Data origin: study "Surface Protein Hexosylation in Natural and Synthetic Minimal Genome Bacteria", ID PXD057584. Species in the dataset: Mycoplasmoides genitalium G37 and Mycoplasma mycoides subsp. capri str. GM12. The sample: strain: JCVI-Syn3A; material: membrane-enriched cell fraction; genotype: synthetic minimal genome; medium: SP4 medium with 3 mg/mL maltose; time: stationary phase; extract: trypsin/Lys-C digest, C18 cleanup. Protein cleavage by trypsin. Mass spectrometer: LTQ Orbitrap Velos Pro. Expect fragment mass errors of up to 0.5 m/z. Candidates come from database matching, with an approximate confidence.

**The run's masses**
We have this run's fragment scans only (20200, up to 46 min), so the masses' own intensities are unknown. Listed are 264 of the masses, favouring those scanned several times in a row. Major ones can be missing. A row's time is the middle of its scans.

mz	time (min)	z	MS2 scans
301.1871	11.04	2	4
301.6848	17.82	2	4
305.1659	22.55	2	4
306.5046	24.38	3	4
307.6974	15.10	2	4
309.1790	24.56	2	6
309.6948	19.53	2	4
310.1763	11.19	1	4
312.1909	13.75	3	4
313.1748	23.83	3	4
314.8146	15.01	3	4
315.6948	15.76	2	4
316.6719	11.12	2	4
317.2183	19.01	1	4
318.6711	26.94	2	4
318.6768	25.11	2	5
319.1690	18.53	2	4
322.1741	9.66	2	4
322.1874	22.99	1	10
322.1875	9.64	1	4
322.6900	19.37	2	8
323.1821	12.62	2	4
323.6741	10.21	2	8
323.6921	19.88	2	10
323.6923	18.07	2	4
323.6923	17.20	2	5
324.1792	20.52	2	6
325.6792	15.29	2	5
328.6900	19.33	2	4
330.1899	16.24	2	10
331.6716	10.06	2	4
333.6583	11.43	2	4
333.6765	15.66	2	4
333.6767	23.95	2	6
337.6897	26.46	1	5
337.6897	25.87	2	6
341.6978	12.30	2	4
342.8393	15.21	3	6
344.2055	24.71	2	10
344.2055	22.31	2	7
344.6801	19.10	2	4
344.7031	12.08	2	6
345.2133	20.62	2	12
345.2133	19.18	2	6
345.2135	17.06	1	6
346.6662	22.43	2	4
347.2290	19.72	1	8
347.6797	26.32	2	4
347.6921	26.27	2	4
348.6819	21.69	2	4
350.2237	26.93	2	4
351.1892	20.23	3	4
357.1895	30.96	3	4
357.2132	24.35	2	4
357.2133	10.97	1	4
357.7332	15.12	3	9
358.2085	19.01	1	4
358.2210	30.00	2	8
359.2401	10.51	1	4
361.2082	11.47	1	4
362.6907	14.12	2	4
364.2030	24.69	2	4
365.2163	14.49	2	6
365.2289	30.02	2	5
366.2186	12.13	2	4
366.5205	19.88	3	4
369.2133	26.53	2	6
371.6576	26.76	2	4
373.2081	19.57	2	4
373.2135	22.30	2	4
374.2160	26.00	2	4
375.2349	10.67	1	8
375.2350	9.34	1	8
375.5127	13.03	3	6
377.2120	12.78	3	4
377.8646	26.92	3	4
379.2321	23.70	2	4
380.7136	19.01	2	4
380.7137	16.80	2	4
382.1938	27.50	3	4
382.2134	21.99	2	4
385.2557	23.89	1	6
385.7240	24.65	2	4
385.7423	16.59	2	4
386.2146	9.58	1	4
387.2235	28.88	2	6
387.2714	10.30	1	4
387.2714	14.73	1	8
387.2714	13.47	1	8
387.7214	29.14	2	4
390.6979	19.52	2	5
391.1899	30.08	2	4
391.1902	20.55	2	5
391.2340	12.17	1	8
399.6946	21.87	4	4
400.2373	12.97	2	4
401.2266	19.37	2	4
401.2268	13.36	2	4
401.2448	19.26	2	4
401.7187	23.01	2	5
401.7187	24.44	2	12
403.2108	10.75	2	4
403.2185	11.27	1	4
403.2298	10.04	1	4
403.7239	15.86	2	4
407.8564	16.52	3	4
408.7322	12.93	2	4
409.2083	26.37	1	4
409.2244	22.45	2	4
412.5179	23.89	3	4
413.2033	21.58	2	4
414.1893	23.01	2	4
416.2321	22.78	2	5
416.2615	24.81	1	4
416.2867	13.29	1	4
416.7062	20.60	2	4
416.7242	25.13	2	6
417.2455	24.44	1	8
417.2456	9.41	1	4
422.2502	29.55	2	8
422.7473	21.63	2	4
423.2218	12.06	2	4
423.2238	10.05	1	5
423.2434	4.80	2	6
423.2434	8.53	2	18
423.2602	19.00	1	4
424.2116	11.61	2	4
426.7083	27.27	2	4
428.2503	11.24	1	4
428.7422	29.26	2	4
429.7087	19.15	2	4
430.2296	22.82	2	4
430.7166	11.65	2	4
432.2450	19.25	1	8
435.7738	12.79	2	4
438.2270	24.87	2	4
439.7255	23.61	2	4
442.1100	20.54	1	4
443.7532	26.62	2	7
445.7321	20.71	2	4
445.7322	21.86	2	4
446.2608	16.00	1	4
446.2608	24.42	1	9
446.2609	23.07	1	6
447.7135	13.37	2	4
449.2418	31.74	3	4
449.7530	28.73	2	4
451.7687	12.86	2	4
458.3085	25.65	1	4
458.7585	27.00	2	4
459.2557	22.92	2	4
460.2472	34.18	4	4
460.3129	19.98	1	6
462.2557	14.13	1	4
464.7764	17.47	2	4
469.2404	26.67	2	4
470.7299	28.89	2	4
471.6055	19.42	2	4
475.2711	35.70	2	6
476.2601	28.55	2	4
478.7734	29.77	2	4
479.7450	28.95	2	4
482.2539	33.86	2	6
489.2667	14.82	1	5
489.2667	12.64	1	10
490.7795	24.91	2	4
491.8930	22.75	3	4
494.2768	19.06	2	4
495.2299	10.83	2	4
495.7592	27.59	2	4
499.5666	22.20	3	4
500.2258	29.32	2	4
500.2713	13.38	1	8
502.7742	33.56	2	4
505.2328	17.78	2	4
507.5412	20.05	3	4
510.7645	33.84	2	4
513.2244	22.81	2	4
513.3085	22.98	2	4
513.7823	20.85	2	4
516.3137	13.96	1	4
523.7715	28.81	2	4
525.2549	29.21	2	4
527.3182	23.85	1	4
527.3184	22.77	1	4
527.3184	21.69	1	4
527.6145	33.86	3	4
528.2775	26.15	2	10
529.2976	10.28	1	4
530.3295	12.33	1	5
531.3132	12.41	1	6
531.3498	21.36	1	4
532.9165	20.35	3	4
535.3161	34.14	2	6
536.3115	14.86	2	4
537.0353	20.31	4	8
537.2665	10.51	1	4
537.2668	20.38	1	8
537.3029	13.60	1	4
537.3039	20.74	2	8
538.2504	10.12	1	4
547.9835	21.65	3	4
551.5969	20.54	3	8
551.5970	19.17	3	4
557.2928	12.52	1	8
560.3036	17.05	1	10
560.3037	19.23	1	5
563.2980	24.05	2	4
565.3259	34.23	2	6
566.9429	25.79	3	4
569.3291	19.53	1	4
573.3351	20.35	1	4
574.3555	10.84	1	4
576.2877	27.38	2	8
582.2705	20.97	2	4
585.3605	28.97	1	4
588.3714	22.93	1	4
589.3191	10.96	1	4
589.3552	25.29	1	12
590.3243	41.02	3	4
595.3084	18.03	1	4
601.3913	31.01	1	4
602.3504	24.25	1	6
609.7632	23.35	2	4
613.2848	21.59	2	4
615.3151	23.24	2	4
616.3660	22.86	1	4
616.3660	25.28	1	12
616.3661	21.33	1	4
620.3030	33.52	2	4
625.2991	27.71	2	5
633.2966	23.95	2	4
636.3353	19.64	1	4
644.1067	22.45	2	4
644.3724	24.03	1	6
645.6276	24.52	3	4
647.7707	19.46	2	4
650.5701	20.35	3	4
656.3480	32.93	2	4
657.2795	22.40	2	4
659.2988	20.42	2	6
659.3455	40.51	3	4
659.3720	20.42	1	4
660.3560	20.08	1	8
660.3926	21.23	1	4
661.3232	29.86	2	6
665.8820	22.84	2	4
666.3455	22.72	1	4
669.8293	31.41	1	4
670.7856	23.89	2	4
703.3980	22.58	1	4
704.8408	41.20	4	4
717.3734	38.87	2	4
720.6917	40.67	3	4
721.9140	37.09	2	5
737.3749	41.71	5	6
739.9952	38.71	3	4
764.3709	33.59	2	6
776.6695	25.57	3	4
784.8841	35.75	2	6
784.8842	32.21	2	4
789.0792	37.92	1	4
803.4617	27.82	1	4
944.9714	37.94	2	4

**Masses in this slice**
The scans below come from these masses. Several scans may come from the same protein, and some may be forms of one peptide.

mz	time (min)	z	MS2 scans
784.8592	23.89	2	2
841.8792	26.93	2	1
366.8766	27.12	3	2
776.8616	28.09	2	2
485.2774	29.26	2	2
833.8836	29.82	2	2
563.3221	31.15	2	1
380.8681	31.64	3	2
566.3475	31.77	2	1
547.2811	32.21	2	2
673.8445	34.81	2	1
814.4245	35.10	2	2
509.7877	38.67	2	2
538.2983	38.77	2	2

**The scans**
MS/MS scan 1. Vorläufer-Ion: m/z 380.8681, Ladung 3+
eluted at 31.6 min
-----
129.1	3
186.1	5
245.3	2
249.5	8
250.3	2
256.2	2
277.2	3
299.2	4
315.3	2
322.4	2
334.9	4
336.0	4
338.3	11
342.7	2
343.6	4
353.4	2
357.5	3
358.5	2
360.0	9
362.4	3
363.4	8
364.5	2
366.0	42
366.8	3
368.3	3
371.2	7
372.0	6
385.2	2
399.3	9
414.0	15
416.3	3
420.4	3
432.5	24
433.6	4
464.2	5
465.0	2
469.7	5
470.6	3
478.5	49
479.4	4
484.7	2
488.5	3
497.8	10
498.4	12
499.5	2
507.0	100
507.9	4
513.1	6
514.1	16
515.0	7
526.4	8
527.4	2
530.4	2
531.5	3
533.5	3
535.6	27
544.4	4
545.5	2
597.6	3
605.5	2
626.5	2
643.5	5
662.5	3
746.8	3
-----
Fragment annotation: b2 at 186.1, y6^2+ at 334.9, y3 at 399.3, y8^2+ at 478.5, y4 at 498.4, y4 isotope at 499.5, y9-18^2+ or b5-18 at 526.4, y9^2+ at 535.6, b5 at 544.4, y5 at 597.6, b6 at 643.5
First choice: ANWTAVVSHR
Confidence: confident
Source protein: Enolase (eno, Q7NAY0, Mycoplasmoides gallisepticum)

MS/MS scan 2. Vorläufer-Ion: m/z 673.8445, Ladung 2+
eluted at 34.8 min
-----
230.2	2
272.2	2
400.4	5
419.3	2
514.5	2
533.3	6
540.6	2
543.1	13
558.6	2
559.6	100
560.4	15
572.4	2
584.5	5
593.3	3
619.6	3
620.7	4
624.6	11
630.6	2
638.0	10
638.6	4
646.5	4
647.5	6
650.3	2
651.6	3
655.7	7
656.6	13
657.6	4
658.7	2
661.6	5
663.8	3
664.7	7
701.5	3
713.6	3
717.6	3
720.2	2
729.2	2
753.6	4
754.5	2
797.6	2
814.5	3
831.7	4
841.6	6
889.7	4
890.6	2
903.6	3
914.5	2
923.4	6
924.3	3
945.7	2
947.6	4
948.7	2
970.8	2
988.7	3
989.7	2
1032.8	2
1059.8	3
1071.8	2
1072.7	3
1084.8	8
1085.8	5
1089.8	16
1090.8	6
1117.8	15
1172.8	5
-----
Fragment annotation: y4 at 533.3, b6 at 630.6, y5 at 646.5, b7 at 701.5, y6 at 717.6, b8-17 at 797.6, y7 at 831.7, y8 at 945.7, b10 at 1059.8, y10-17 at 1072.7, y10 at 1089.8, y10 isotope at 1090.8, b11 at 1172.8
First choice: [Carbamidomethyl]-SLGSNNAINMIR
Confidence: unlikely
Source protein: Small ribosomal subunit protein uS5 (rpsE, Q6MSP2, Mycoplasma mycoides), if the peptide is right

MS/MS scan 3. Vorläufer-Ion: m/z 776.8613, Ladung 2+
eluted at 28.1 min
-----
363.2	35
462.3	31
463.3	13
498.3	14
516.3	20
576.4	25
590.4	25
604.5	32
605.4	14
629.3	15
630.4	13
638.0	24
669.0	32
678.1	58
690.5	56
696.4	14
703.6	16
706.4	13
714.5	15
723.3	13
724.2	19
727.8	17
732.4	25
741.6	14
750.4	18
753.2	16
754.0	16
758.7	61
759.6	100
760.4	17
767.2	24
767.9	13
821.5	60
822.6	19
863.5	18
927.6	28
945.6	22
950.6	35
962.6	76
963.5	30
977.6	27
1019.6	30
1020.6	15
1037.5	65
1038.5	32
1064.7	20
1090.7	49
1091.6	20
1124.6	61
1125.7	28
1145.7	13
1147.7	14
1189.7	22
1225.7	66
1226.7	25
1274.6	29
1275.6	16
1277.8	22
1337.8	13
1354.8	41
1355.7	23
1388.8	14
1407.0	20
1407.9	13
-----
Fragment annotation: b5-18 at 498.3, b5 at 516.3, y5 at 576.4, y12^2+ at 678.1, y6 at 690.5, b7-18 at 714.5, b7 at 732.4, y7 at 821.5, y7 isotope at 822.6, b8 at 863.5, y8 at 950.6, b9 at 977.6, y9-18 at 1019.6, y9-18 isotope at 1020.6, y9 at 1037.5, y9 isotope at 1038.5, b10 at 1064.7, y10 at 1124.6, y10 isotope at 1125.7, y11 at 1225.7, y11 isotope at 1226.7, b12 at 1277.8, y12 at 1354.8, y12 isotope at 1355.7, b13-18 at 1388.8
First choice: VVETSSEMNSNVEK
Confidence: confident
Source protein: Small ribosomal subunit protein uS5 (rpsE, Q6MSP2, Mycoplasma mycoides)

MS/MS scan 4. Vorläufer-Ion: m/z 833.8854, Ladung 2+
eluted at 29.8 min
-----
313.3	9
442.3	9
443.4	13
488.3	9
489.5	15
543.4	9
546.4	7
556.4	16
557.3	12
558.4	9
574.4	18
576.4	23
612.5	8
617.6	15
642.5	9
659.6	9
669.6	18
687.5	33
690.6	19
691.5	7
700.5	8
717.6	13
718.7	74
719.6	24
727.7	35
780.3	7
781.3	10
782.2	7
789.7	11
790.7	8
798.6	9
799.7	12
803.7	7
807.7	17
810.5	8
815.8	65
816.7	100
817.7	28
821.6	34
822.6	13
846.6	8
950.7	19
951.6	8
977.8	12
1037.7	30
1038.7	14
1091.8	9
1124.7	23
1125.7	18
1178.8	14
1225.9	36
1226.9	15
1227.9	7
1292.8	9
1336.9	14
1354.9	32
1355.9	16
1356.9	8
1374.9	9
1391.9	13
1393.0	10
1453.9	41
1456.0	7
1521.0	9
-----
Compared with scan 3, the neutral mass is about 114.05 Da heavier. Shared peaks include scan 3's y5, y6, y7, y8, y9, y10, y11 and y12. Shifted by that mass: scan 3's b7 to 846.6 (b8 here), b8 to 977.8 (b9 here), b10 to 1178.8 (b11 here), b12 to 1391.9 (b13 here).
Fragment annotation: b3 at 313.3, b4 at 442.3, y4 at 489.5, b5 at 543.4, y5 at 576.4, b6-18 at 612.5, y6 at 690.6, y6 isotope at 691.5, b7-17 at 700.5, b7 at 717.6, y13-18^2+ at 718.7, y13^2+ at 727.7, y7-18 at 803.7, y7 at 821.6, y7 isotope at 822.6, b8 at 846.6, y8 at 950.7, y8 isotope at 951.6, b9 at 977.8, y9 at 1037.7, y9 isotope at 1038.7, y10 at 1124.7, y10 isotope at 1125.7, b11 at 1178.8, y11 at 1225.9, y11 isotope at 1226.9, b12 at 1292.8, y12 at 1354.9, y12 isotope at 1355.9, b13-17 at 1374.9, b13 at 1391.9, b13 isotope at 1393.0, y13 at 1453.9, b14 at 1521.0
First choice: NVVETSSEMNSNVEK
Confidence: confident
Source protein: Small ribosomal subunit protein uS5 (rpsE, Q6MSP2, Mycoplasma mycoides)

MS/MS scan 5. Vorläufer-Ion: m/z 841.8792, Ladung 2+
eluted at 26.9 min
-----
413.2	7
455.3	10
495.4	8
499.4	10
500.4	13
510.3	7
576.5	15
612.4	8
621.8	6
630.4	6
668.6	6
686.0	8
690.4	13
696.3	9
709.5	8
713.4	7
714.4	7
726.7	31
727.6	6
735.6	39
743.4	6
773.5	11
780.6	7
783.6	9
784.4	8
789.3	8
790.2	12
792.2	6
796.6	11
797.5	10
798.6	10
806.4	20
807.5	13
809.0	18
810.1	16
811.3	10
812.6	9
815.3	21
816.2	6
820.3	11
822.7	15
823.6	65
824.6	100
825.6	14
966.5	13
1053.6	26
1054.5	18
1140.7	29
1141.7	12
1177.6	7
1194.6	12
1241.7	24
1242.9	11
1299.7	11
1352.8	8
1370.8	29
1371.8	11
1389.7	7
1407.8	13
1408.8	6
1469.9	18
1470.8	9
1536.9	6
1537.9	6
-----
Against scan 4, this peptide measures about 15.99 Da heavier. Recurring here: scan 4's y5 and y6. Shifted by that mass: that scan's b11 to 1194.6, b13 to 1407.8, b14 to 1536.9, y8 to 966.5, y9 to 1053.6.
Fragment annotation: y5 at 576.5, b6-18 at 612.4, b6 at 630.4, y12^2+ at 686.0, y6 at 690.4, y13-18^2+ at 726.7, y13^2+ at 735.6, y8 at 966.5, y9 at 1053.6, y9 isotope at 1054.5, y10 at 1140.7, y10 isotope at 1141.7, b11-17 at 1177.6, b11 at 1194.6, y11 at 1241.7, y11 isotope at 1242.9, y12-18 at 1352.8, y12 at 1370.8, y12 isotope at 1371.8, b13-18 at 1389.7, b13 at 1407.8, b13 isotope at 1408.8, y13 at 1469.9, y13 isotope at 1470.8, b14 at 1536.9, b14 isotope at 1537.9
First choice: NVVETSSEM[Oxidation]NSNVEK
Confidence: confident
Source protein: Small ribosomal subunit protein uS5 (rpsE, Q6MSP2, Mycoplasma mycoides)

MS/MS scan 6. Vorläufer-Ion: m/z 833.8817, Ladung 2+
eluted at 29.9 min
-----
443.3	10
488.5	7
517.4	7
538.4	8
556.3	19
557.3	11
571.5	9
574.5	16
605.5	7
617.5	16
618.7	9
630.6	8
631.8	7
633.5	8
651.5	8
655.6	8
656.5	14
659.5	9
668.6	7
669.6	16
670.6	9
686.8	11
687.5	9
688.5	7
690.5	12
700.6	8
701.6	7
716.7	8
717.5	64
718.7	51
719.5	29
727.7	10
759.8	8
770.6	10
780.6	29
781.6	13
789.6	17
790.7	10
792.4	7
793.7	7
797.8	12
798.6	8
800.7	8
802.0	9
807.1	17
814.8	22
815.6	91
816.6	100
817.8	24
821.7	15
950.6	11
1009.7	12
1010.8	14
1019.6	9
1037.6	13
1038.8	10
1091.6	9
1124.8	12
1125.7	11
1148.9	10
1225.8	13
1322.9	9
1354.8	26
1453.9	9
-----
Same precursor as scan 4 and at about the same time. Recurring here: that scan's y7, y8, y9, y10, y11, y12, y13 and y13^2+.
Fragment annotation: b6 at 630.6, y6 at 690.5, b7-17 at 700.6, b7 at 717.5, y13^2+ at 727.7, y7 at 821.7, y8 at 950.6, y9-18 at 1019.6, y9 at 1037.6, y9 isotope at 1038.8, b10 at 1091.6, y10 at 1124.8, y10 isotope at 1125.7, y11 at 1225.8, y12 at 1354.8, y13 at 1453.9
First choice: NVVETSSEMNSNVEK
Confidence: confident
Source protein: Small ribosomal subunit protein uS5 (rpsE, Q6MSP2, Mycoplasma mycoides)

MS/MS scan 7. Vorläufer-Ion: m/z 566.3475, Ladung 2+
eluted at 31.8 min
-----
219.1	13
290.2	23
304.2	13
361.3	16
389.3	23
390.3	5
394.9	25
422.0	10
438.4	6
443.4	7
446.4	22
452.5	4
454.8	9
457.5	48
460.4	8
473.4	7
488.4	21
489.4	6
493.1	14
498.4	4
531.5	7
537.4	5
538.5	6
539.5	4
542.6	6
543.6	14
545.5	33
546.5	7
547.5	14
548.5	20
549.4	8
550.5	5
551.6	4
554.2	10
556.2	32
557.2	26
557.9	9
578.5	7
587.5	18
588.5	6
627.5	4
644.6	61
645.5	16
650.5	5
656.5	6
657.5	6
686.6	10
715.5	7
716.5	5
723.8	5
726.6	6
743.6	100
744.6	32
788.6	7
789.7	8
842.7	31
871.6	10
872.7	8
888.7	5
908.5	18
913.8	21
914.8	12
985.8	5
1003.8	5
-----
Fragment annotation: b2 at 219.1, b3 at 290.2, a4 at 361.3, b4 or y3 at 389.3, y8^2+ at 422.0, y4 at 446.4, y9^2+ at 457.5, a5 at 460.4, b5 at 488.4, b5 isotope at 489.4, y10^2+ at 493.1, y5 at 545.5, y5 isotope at 546.5, b6 at 587.5, b6 isotope at 588.5, y6-17 at 627.5, y6 at 644.6, y6 isotope at 645.5, b7 at 686.6, a8 at 715.5, y7 at 743.6, y7 isotope at 744.6, y8 at 842.7, y9 at 913.8, y9 isotope at 914.8, b10 at 985.8
First choice: FAAVVVVGNKK
Confidence: confident
Source protein: Small ribosomal subunit protein uS5 (rpsE, Q6MSP2, Mycoplasma mycoides)

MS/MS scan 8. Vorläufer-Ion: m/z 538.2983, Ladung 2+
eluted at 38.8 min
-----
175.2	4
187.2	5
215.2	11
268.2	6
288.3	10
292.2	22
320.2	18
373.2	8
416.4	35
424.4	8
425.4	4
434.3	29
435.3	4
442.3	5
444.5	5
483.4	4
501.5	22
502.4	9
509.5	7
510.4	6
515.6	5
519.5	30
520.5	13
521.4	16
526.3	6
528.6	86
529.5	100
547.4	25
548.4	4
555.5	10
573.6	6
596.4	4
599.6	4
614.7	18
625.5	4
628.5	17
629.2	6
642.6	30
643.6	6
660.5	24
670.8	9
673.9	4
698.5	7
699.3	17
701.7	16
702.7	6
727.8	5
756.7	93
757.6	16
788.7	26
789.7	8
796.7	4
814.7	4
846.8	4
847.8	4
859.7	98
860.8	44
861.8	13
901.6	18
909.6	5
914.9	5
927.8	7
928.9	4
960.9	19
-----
Fragment annotation: y1 at 175.2, y2 at 288.3, a2 at 292.2, b2 at 320.2, y3 at 416.4, b3 at 434.3, b3 isotope at 435.3, b4 at 547.4, b4 isotope at 548.4, y5-17 at 625.5, y5 at 642.6, y5 isotope at 643.6, b5 at 660.5, y6 at 756.7, y6 isotope at 757.6, b6 at 788.7, b6 isotope at 789.7, b7 at 901.6
First choice: [Carbamidomethyl]-DFNIIQIR
Confidence: likely
Alternatives: D[Carbamidomethyl]FNIIQIR, unlikely
Same sequence; the site is what is uncertain.
Source protein: TrkA-C domain protein (TS59_0835, A0AAE2EIB7, Mycoplasma mycoides), if the peptide is right

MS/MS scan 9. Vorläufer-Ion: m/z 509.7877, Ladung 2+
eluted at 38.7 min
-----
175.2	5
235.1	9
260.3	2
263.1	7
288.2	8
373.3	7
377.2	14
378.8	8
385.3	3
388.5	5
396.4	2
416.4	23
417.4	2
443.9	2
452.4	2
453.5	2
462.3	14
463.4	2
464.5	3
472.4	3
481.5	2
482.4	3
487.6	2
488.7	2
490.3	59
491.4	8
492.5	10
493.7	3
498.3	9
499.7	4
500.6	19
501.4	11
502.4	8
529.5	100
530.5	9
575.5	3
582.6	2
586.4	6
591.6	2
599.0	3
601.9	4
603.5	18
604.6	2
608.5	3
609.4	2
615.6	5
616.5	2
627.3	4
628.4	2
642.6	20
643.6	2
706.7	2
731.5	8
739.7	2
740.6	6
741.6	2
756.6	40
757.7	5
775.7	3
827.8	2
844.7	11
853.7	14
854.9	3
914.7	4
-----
Fragment annotation: y1 at 175.2, a2 at 235.1, b2 at 263.1, y2 at 288.2, b3 at 377.2, y6^2+ at 378.8, y3 at 416.4, y3 isotope at 417.4, y7^2+ at 452.4, a4 at 462.3, b4-18 at 472.4, b4 at 490.3, b4 isotope at 491.4, y4 at 529.5, y4 isotope at 530.5, b5-17 at 586.4, b5 at 603.5, b5 isotope at 604.6, y5 at 642.6, y5 isotope at 643.6, b6 at 731.5, y6 at 756.6, y6 isotope at 757.7, b7 at 844.7
First choice: DFNIIQIR
Confidence: confident
Source protein: TrkA-C domain protein (TS59_0835, A0AAE2EIB7, Mycoplasma mycoides)

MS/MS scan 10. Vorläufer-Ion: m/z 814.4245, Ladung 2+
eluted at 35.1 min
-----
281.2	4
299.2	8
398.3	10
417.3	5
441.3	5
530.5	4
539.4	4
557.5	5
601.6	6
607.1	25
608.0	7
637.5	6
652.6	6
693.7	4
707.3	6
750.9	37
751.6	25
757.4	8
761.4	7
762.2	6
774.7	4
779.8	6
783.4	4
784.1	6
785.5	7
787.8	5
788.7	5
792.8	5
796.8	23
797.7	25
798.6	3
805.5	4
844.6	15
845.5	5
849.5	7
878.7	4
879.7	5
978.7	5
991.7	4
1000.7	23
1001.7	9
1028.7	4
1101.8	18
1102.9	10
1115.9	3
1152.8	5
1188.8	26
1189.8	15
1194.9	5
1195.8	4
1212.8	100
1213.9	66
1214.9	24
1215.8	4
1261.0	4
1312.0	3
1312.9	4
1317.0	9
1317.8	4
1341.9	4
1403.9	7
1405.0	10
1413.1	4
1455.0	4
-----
Fragment annotation: b3-18 at 299.2, b4-18 at 398.3, y12^2+ at 607.1, y7 at 637.5, y14^2+ at 707.3, y8 at 750.9, a7 at 751.6, y9 at 849.5, b8 at 878.7, y10 at 978.7, b9 at 991.7, y11 at 1115.9, y12-18 at 1194.9, y12 at 1212.8, y12 isotope at 1213.9, y13 at 1312.0, y14 at 1413.1
First choice: NTTVPHEVLGTFGAGK
Confidence: confident
Source protein: Small ribosomal subunit protein uS5 (rpsE, Q6MSP2, Mycoplasma mycoides)

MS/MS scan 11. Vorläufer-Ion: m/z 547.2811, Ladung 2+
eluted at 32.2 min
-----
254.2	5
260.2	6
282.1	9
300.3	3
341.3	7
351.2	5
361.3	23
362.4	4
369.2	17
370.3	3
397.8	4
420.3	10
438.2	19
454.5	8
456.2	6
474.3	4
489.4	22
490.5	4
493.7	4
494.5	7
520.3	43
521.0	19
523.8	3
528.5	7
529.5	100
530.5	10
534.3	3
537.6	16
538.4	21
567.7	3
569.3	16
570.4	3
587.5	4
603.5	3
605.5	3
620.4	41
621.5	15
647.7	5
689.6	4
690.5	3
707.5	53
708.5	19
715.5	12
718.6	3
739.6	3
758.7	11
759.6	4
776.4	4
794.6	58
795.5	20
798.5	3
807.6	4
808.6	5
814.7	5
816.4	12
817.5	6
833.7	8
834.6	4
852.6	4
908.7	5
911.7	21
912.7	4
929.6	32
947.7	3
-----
Fragment annotation: y2 at 260.2, b3-18 at 282.1, b3 at 300.3, y3 at 361.3, y3 isotope at 362.4, b4-18 at 369.2, b4-18 isotope at 370.3, y8^2+ at 454.5, b5-18 at 456.2, b5 at 474.3, y4 at 489.4, y4 isotope at 490.5, precursor-18^2+ at 538.4, y5 at 620.4, y5 isotope at 621.5, y6 at 707.5, y6 isotope at 708.5, y7-18 at 776.4, y7 at 794.6, y7 isotope at 795.5, b8-18 at 816.4
First choice: EGLSSMQTLK
Confidence: confident
Source protein: Small ribosomal subunit protein uS5 (rpsE, Q6MSP2, Mycoplasma mycoides)

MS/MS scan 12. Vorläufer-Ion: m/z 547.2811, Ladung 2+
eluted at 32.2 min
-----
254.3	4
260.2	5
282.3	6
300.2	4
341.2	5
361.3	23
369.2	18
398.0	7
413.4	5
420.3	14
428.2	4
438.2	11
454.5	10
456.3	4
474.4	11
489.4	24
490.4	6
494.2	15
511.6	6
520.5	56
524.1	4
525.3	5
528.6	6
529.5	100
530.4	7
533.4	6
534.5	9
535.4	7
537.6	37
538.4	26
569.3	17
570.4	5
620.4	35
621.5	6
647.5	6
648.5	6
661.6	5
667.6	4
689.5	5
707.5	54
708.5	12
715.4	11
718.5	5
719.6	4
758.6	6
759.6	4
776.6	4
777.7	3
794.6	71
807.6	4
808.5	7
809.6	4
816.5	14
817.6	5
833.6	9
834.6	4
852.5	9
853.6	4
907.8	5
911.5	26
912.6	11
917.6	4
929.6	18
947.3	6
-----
Same precursor as scan 11 and at about the same time. Recurring here: scan 11's b3, y3, y4, y5, y6, y7 and y8^2+.
Fragment annotation: b3-18 at 282.3, b3 at 300.2, y3 at 361.3, b4-18 at 369.2, y8^2+ at 454.5, b5-18 at 456.3, y4 at 489.4, y4 isotope at 490.4, y5 at 620.4, y5 isotope at 621.5, y6-18 at 689.5, y6 at 707.5, y6 isotope at 708.5, b7-18 at 715.4, y7 at 794.6, b8-18 at 816.5, b8-18 isotope at 817.6, b9-18 at 929.6
First choice: EGLSSMQTLK
Confidence: confident
Source protein: Small ribosomal subunit protein uS5 (rpsE, Q6MSP2, Mycoplasma mycoides)

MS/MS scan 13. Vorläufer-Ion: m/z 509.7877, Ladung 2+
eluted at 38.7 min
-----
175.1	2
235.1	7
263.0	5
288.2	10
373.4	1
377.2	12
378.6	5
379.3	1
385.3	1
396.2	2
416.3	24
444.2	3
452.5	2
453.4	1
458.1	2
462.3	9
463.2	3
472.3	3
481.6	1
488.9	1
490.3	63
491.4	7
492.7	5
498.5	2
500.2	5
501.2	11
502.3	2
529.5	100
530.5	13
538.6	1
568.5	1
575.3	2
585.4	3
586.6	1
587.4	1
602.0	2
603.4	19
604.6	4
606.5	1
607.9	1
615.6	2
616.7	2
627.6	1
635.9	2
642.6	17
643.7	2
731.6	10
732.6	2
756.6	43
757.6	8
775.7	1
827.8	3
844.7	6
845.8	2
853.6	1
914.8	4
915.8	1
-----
The same precursor as scan 9 and at about the same time. Recurring here: scan 9's b6, b7, y1, y2, y3, y4, y5 and y6.
Fragment annotation: y1 at 175.1, a2 at 235.1, b2 at 263.0, y2 at 288.2, b3 at 377.2, y3 at 416.3, a4 at 462.3, b4-18 at 472.3, b4 at 490.3, b4 isotope at 491.4, precursor-18^2+ at 501.2, y4 at 529.5, y4 isotope at 530.5, b5-18 at 585.4, b5-18 isotope at 586.6, b5 at 603.4, y5 at 642.6, y5 isotope at 643.7, b6 at 731.6, b6 isotope at 732.6, y6 at 756.6, y6 isotope at 757.6, b7 at 844.7, b7 isotope at 845.8
First choice: DFNIIQIR
Confidence: confident
Source protein: TrkA-C domain protein (TS59_0835, A0AAE2EIB7, Mycoplasma mycoides)

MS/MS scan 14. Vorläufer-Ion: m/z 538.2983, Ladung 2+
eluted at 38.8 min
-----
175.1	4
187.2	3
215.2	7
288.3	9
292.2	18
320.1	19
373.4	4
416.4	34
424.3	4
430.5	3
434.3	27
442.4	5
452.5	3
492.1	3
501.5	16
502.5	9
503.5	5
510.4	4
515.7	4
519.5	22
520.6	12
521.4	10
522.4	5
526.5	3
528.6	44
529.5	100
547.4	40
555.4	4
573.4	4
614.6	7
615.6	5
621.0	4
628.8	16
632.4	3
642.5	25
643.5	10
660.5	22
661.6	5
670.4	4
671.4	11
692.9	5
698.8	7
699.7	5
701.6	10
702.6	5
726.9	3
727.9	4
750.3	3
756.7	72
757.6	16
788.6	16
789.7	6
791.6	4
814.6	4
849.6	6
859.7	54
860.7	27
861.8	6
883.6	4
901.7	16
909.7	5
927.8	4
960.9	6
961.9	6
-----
Against scan 9, the neutral mass is about 57.02 Da heavier. The peaks in common include scan 9's y2, y3, y6 and y7^2+. Shifted by that mass: scan 9's b2 to 320.1, b3 to 434.3, b4 to 547.4, b5 to 660.5, b6 to 788.6.
Fragment annotation: y2 at 288.3, a2 at 292.2, b2 at 320.1, y3 at 416.4, b3 at 434.3, y7^2+ at 452.5, b4 at 547.4, a5 at 632.4, y5 or b5-18 at 642.5, b5 at 660.5, b5 isotope at 661.6, y6 at 756.7, y6 isotope at 757.6, b6 at 788.6, b6 isotope at 789.7, b7-18 at 883.6, b7 at 901.7
First choice: [Carbamidomethyl]-DFNIIQIR
Confidence: likely
Alternatives: D[Carbamidomethyl]FNIIQIR, unlikely
Same sequence; the site is what is uncertain.
Source protein: TrkA-C domain protein (TS59_0835, A0AAE2EIB7, Mycoplasma mycoides), if the peptide is right

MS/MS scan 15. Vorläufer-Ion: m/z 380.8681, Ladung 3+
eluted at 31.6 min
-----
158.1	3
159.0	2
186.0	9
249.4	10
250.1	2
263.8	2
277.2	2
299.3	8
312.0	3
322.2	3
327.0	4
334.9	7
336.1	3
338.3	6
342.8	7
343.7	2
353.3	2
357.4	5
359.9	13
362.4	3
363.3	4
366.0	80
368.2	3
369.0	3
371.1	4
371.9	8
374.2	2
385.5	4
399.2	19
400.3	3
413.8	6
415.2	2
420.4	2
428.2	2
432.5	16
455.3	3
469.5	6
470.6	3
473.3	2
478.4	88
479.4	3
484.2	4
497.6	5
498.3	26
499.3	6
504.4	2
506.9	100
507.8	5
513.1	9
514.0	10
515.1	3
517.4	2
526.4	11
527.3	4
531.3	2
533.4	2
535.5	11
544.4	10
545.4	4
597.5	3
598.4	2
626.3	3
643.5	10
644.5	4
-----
Same precursor as scan 1 and at about the same time. The peaks in common include scan 1's b2, b5, b6, y3, y4, y5, y8^2+ and y9^2+.
Fragment annotation: b2 at 186.0, y5^2+ at 299.3, y3 at 399.2, y3 isotope at 400.3, b4 at 473.3, y8^2+ at 478.4, y4 at 498.3, y4 isotope at 499.3, y9-18^2+ or b5-18 at 526.4, y9^2+ at 535.5, b5 at 544.4, b5 isotope at 545.4, y5 at 597.5, b6 at 643.5, b6 isotope at 644.5
First choice: ANWTAVVSHR
Confidence: confident
Source protein: Enolase (eno, Q7NAY0, Mycoplasmoides gallisepticum)

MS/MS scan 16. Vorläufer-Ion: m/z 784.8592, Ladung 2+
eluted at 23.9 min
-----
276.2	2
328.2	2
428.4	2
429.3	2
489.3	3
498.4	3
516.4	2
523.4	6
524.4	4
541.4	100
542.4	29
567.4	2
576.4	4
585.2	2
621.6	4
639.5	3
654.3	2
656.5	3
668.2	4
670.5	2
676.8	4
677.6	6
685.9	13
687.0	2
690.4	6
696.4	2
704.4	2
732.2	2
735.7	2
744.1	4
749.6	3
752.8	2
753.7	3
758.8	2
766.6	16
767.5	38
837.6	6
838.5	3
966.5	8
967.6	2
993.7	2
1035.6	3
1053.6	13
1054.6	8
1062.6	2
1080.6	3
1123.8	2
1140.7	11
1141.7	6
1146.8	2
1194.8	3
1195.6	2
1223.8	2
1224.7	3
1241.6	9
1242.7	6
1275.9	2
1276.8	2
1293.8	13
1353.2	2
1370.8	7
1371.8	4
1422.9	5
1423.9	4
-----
Relative to scan 3, this peptide measures about 16.00 Da heavier. The peaks in common include that scan's y5 and y6. Shifted by that mass: scan 3's b9 to 993.7, b10 to 1080.6, b12 to 1293.8, y7 to 837.6, y8 to 966.5.
Fragment annotation: y2 at 276.2, y4 at 489.3, b5-18 at 498.4, y5 at 576.4, y11^2+ at 621.6, y12^2+ at 685.9, y6 at 690.4, y7 at 837.6, y7 isotope at 838.5, y8 at 966.5, y8 isotope at 967.6, b9 at 993.7, y9-18 at 1035.6, y9 at 1053.6, y9 isotope at 1054.6, b10-18 at 1062.6, b10 at 1080.6, y10 at 1140.7, y10 isotope at 1141.7, b11 at 1194.8, b11 isotope at 1195.6, y11-17 at 1224.7, y11 at 1241.6, y11 isotope at 1242.7, b12-18 at 1275.9, b12 at 1293.8, y12 at 1370.8, y12 isotope at 1371.8, b13 at 1422.9, b13 isotope at 1423.9
First choice: VVETSSEM[Oxidation]NSNVEK
Confidence: confident
Source protein: Small ribosomal subunit protein uS5 (rpsE, Q6MSP2, Mycoplasma mycoides)

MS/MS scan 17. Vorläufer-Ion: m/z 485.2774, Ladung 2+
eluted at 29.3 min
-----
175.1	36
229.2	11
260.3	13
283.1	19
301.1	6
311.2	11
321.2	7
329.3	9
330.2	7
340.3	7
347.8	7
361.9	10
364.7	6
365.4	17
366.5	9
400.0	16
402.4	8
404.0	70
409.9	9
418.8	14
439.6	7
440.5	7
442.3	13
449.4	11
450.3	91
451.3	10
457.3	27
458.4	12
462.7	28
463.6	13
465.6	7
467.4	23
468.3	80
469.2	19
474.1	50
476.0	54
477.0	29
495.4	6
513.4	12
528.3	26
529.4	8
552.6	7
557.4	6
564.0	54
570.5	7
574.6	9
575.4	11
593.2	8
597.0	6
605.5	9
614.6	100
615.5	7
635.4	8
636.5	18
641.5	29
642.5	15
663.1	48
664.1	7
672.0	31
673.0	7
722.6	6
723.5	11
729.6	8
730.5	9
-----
Fragment annotation: y1 at 175.1, y2-17 or y5^2+ at 229.2, a4 at 301.1, b4-18 at 311.2, y7^2+ at 321.2, b4 at 329.3, b5 at 442.3, y5 at 457.3, precursor-18^2+ at 476.0, b6-18 at 495.4, b6 at 513.4, y6 at 528.3, y6 isotope at 529.4, b7 at 570.5, y7 at 641.5, y7 isotope at 642.5
First choice: GTGIIAGGPAR
Confidence: confident
Source protein: Small ribosomal subunit protein uS5 (rpsE, Q6MSP2, Mycoplasma mycoides)

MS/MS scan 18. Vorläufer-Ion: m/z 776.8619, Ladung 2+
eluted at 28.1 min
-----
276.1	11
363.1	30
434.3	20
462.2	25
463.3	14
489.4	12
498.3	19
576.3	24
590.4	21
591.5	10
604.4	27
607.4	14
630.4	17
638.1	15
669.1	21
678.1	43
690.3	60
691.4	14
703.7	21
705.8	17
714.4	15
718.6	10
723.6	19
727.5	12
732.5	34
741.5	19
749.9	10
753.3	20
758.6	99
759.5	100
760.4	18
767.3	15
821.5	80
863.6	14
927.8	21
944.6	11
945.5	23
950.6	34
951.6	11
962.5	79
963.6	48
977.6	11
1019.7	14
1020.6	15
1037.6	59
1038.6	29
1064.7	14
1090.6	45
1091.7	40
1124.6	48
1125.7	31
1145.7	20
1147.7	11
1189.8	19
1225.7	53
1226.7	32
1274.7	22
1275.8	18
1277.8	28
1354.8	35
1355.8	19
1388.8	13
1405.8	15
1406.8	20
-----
Same precursor as scan 3 and at about the same time. Shared peaks include that scan's y6, y7, y8, y9, y10, y11, y12 and y12^2+.
Fragment annotation: y2 at 276.1, y4 at 489.4, b5-18 at 498.3, y5 at 576.3, y12^2+ at 678.1, y6 at 690.3, y6 isotope at 691.4, b7-18 at 714.4, y13^2+ at 727.5, b7 at 732.5, y7 at 821.5, b8 at 863.6, y8 at 950.6, y8 isotope at 951.6, b9 at 977.6, y9-17 at 1020.6, y9 at 1037.6, y9 isotope at 1038.6, b10 at 1064.7, y10 at 1124.6, y10 isotope at 1125.7, y11 at 1225.7, y11 isotope at 1226.7, b12 at 1277.8, y12 at 1354.8, y12 isotope at 1355.8, b13-18 at 1388.8, b13 at 1406.8
First choice: VVETSSEMNSNVEK
Confidence: confident
Source protein: Small ribosomal subunit protein uS5 (rpsE, Q6MSP2, Mycoplasma mycoides)

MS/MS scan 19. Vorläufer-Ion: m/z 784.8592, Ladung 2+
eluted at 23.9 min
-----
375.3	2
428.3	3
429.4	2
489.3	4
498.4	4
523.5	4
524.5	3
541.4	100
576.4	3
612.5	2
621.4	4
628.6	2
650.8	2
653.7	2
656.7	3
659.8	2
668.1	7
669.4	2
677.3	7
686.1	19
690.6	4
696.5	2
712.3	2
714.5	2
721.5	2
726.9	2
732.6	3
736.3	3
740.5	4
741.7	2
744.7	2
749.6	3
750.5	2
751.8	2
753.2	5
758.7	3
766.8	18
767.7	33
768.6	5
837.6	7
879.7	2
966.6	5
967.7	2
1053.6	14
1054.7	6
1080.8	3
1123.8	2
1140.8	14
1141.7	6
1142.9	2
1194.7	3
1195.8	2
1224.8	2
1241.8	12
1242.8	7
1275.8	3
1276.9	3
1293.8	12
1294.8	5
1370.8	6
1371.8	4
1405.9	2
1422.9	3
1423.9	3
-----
Same precursor as scan 16 and at about the same time. Shared peaks include scan 16's y6, y7, y8, y9, y10, y11, y12 and y12^2+.
Fragment annotation: b5-18 at 498.4, y5 at 576.4, y12^2+ at 686.1, y6 at 690.6, b7-18 at 714.5, b7 at 732.6, y7 at 837.6, b8 at 879.7, y8 at 966.6, y8 isotope at 967.7, y9 at 1053.6, y9 isotope at 1054.7, b10 at 1080.8, y10 at 1140.8, y10 isotope at 1141.7, b11 at 1194.7, b11 isotope at 1195.8, y11-17 at 1224.8, y11 at 1241.8, y11 isotope at 1242.8, b12-18 at 1275.8, b12 at 1293.8, b12 isotope at 1294.8, y12 at 1370.8, y12 isotope at 1371.8, b13 at 1422.9
First choice: VVETSSEM[Oxidation]NSNVEK
Confidence: confident
Source protein: Small ribosomal subunit protein uS5 (rpsE, Q6MSP2, Mycoplasma mycoides)

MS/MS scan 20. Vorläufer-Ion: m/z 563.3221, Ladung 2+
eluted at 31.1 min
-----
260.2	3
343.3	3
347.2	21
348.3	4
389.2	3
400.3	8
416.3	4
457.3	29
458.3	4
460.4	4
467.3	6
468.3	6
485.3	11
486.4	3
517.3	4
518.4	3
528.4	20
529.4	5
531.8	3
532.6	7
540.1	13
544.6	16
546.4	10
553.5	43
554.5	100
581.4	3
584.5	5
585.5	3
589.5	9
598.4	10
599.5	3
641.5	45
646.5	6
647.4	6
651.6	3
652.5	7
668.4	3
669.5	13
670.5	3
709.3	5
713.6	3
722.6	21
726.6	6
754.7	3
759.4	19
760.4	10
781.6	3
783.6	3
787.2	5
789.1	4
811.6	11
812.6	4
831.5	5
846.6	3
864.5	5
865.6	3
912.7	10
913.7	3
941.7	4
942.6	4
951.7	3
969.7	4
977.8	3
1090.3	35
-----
Against scan 17, this peptide measures about 156.09 Da heavier. Recurring here: scan 17's y6 and y7. Moved by the same mass: that scan's b4 to 485.3 (b5 here), b5 to 598.4 (b6 here), b6 to 669.5 (b7 here), b7 to 726.6 (b8 here).
Fragment annotation: y3 at 343.3, y4 at 400.3, y5 or a5 at 457.3, b5-18 at 467.3, b5 at 485.3, b5 isotope at 486.4, y6 at 528.4, y6 isotope at 529.4, precursor-18^2+ at 554.5, b6 at 598.4, b6 isotope at 599.5, y7 at 641.5, b7-18 at 651.6, b7 at 669.5, b7 isotope at 670.5, b8 at 726.6, y8 at 754.7, b9 at 783.6, y9 at 811.6, y9 isotope at 812.6, y10 at 912.7, y10 isotope at 913.7, y11 at 969.7
First choice: [Carbamidomethyl]-VGTGIIAGGPAR
Confidence: likely
Source protein: Small ribosomal subunit protein uS5 (rpsE, Q6MSP2, Mycoplasma mycoides), if the peptide is right

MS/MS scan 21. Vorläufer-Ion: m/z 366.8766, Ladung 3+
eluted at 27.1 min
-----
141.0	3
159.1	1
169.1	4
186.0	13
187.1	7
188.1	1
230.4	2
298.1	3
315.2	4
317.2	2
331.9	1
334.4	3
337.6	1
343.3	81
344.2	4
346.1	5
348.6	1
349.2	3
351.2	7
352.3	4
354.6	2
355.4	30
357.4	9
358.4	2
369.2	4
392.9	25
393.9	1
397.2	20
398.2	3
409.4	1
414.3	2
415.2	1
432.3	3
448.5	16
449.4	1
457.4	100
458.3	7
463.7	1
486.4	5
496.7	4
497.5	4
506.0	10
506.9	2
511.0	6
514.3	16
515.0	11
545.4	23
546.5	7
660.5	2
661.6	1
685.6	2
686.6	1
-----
Fragment annotation: b2-17 at 169.1, b2 at 186.0, b3-17 at 298.1, b3 at 315.2, y6^2+ at 343.3, y7^2+ at 392.9, b4-17 at 397.2, b4-17 isotope at 398.2, b4 at 414.3, y8^2+ at 457.4, y9^2+ at 514.3
First choice: ANEVPEAIKK
Confidence: confident
Source protein: Small ribosomal subunit protein uS5 (rpsE, Q6MSP2, Mycoplasma mycoides)

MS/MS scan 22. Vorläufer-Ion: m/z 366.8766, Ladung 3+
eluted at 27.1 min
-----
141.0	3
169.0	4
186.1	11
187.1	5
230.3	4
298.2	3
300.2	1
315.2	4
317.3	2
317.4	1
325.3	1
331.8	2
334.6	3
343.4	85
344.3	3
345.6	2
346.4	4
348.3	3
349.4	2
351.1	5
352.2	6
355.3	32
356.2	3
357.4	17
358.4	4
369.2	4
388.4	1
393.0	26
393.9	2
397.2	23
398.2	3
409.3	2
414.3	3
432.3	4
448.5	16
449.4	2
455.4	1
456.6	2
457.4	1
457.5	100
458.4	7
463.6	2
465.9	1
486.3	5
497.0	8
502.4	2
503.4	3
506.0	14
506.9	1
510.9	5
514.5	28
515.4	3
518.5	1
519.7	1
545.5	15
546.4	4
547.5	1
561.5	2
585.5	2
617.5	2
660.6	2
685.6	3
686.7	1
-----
The same precursor as scan 21 and at about the same time. Shared peaks include scan 21's b2, b3, b4, y6^2+, y7^2+, y8^2+ and y9^2+.
Fragment annotation: b2-17 at 169.0, b2 at 186.1, b3 at 315.2, y6^2+ at 343.4, y7^2+ at 393.0, b4-17 at 397.2, b4-17 isotope at 398.2, b4 at 414.3, y8-18^2+ at 448.5, y8^2+ at 457.5, y9^2+ at 514.5
First choice: ANEVPEAIKK
Confidence: confident
Source protein: Small ribosomal subunit protein uS5 (rpsE, Q6MSP2, Mycoplasma mycoides)

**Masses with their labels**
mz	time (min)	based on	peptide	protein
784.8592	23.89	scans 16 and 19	VVETSSEM[Oxidation]NSNVEK	rpsE
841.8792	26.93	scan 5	NVVETSSEM[Oxidation]NSNVEK	rpsE
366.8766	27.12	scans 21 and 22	ANEVPEAIKK	rpsE
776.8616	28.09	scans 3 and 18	VVETSSEMNSNVEK	rpsE
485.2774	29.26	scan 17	GTGIIAGGPAR	rpsE
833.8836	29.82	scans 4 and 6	NVVETSSEMNSNVEK	rpsE
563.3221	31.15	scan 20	[Carbamidomethyl]-VGTGIIAGGPAR (uncertain)	rpsE, if the peptide is right
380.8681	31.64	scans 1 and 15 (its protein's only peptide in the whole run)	ANWTAVVSHR	eno (rests on one peptide)
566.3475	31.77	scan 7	FAAVVVVGNKK	rpsE
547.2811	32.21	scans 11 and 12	EGLSSMQTLK	rpsE
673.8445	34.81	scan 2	[Carbamidomethyl]-SLGSNNAINMIR (only a guess)	rpsE, if the peptide is right
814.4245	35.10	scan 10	NTTVPHEVLGTFGAGK	rpsE
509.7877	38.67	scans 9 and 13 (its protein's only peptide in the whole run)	DFNIIQIR	TrkA-C domain protein (A0AAE2EIB7) (rests on one peptide)
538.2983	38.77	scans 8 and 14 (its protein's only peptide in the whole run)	[Carbamidomethyl]-DFNIIQIR (uncertain)	TrkA-C domain protein (A0AAE2EIB7), if the peptide is right (rests on one peptide)

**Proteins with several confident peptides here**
- Scans 3, 4, 5, 6, 7, 10, 11, 12, 16, 17, 18, 19, 21 and 22: 7 peptides of Small ribosomal subunit protein uS5 (rpsE, Q6MSP2, Mycoplasma mycoides). These scans cover residues 6-20, 70-80, 90-99, 115-130, 139-149 and 179-188 of its 254 residues. Scans 2 and 20 may belong here too.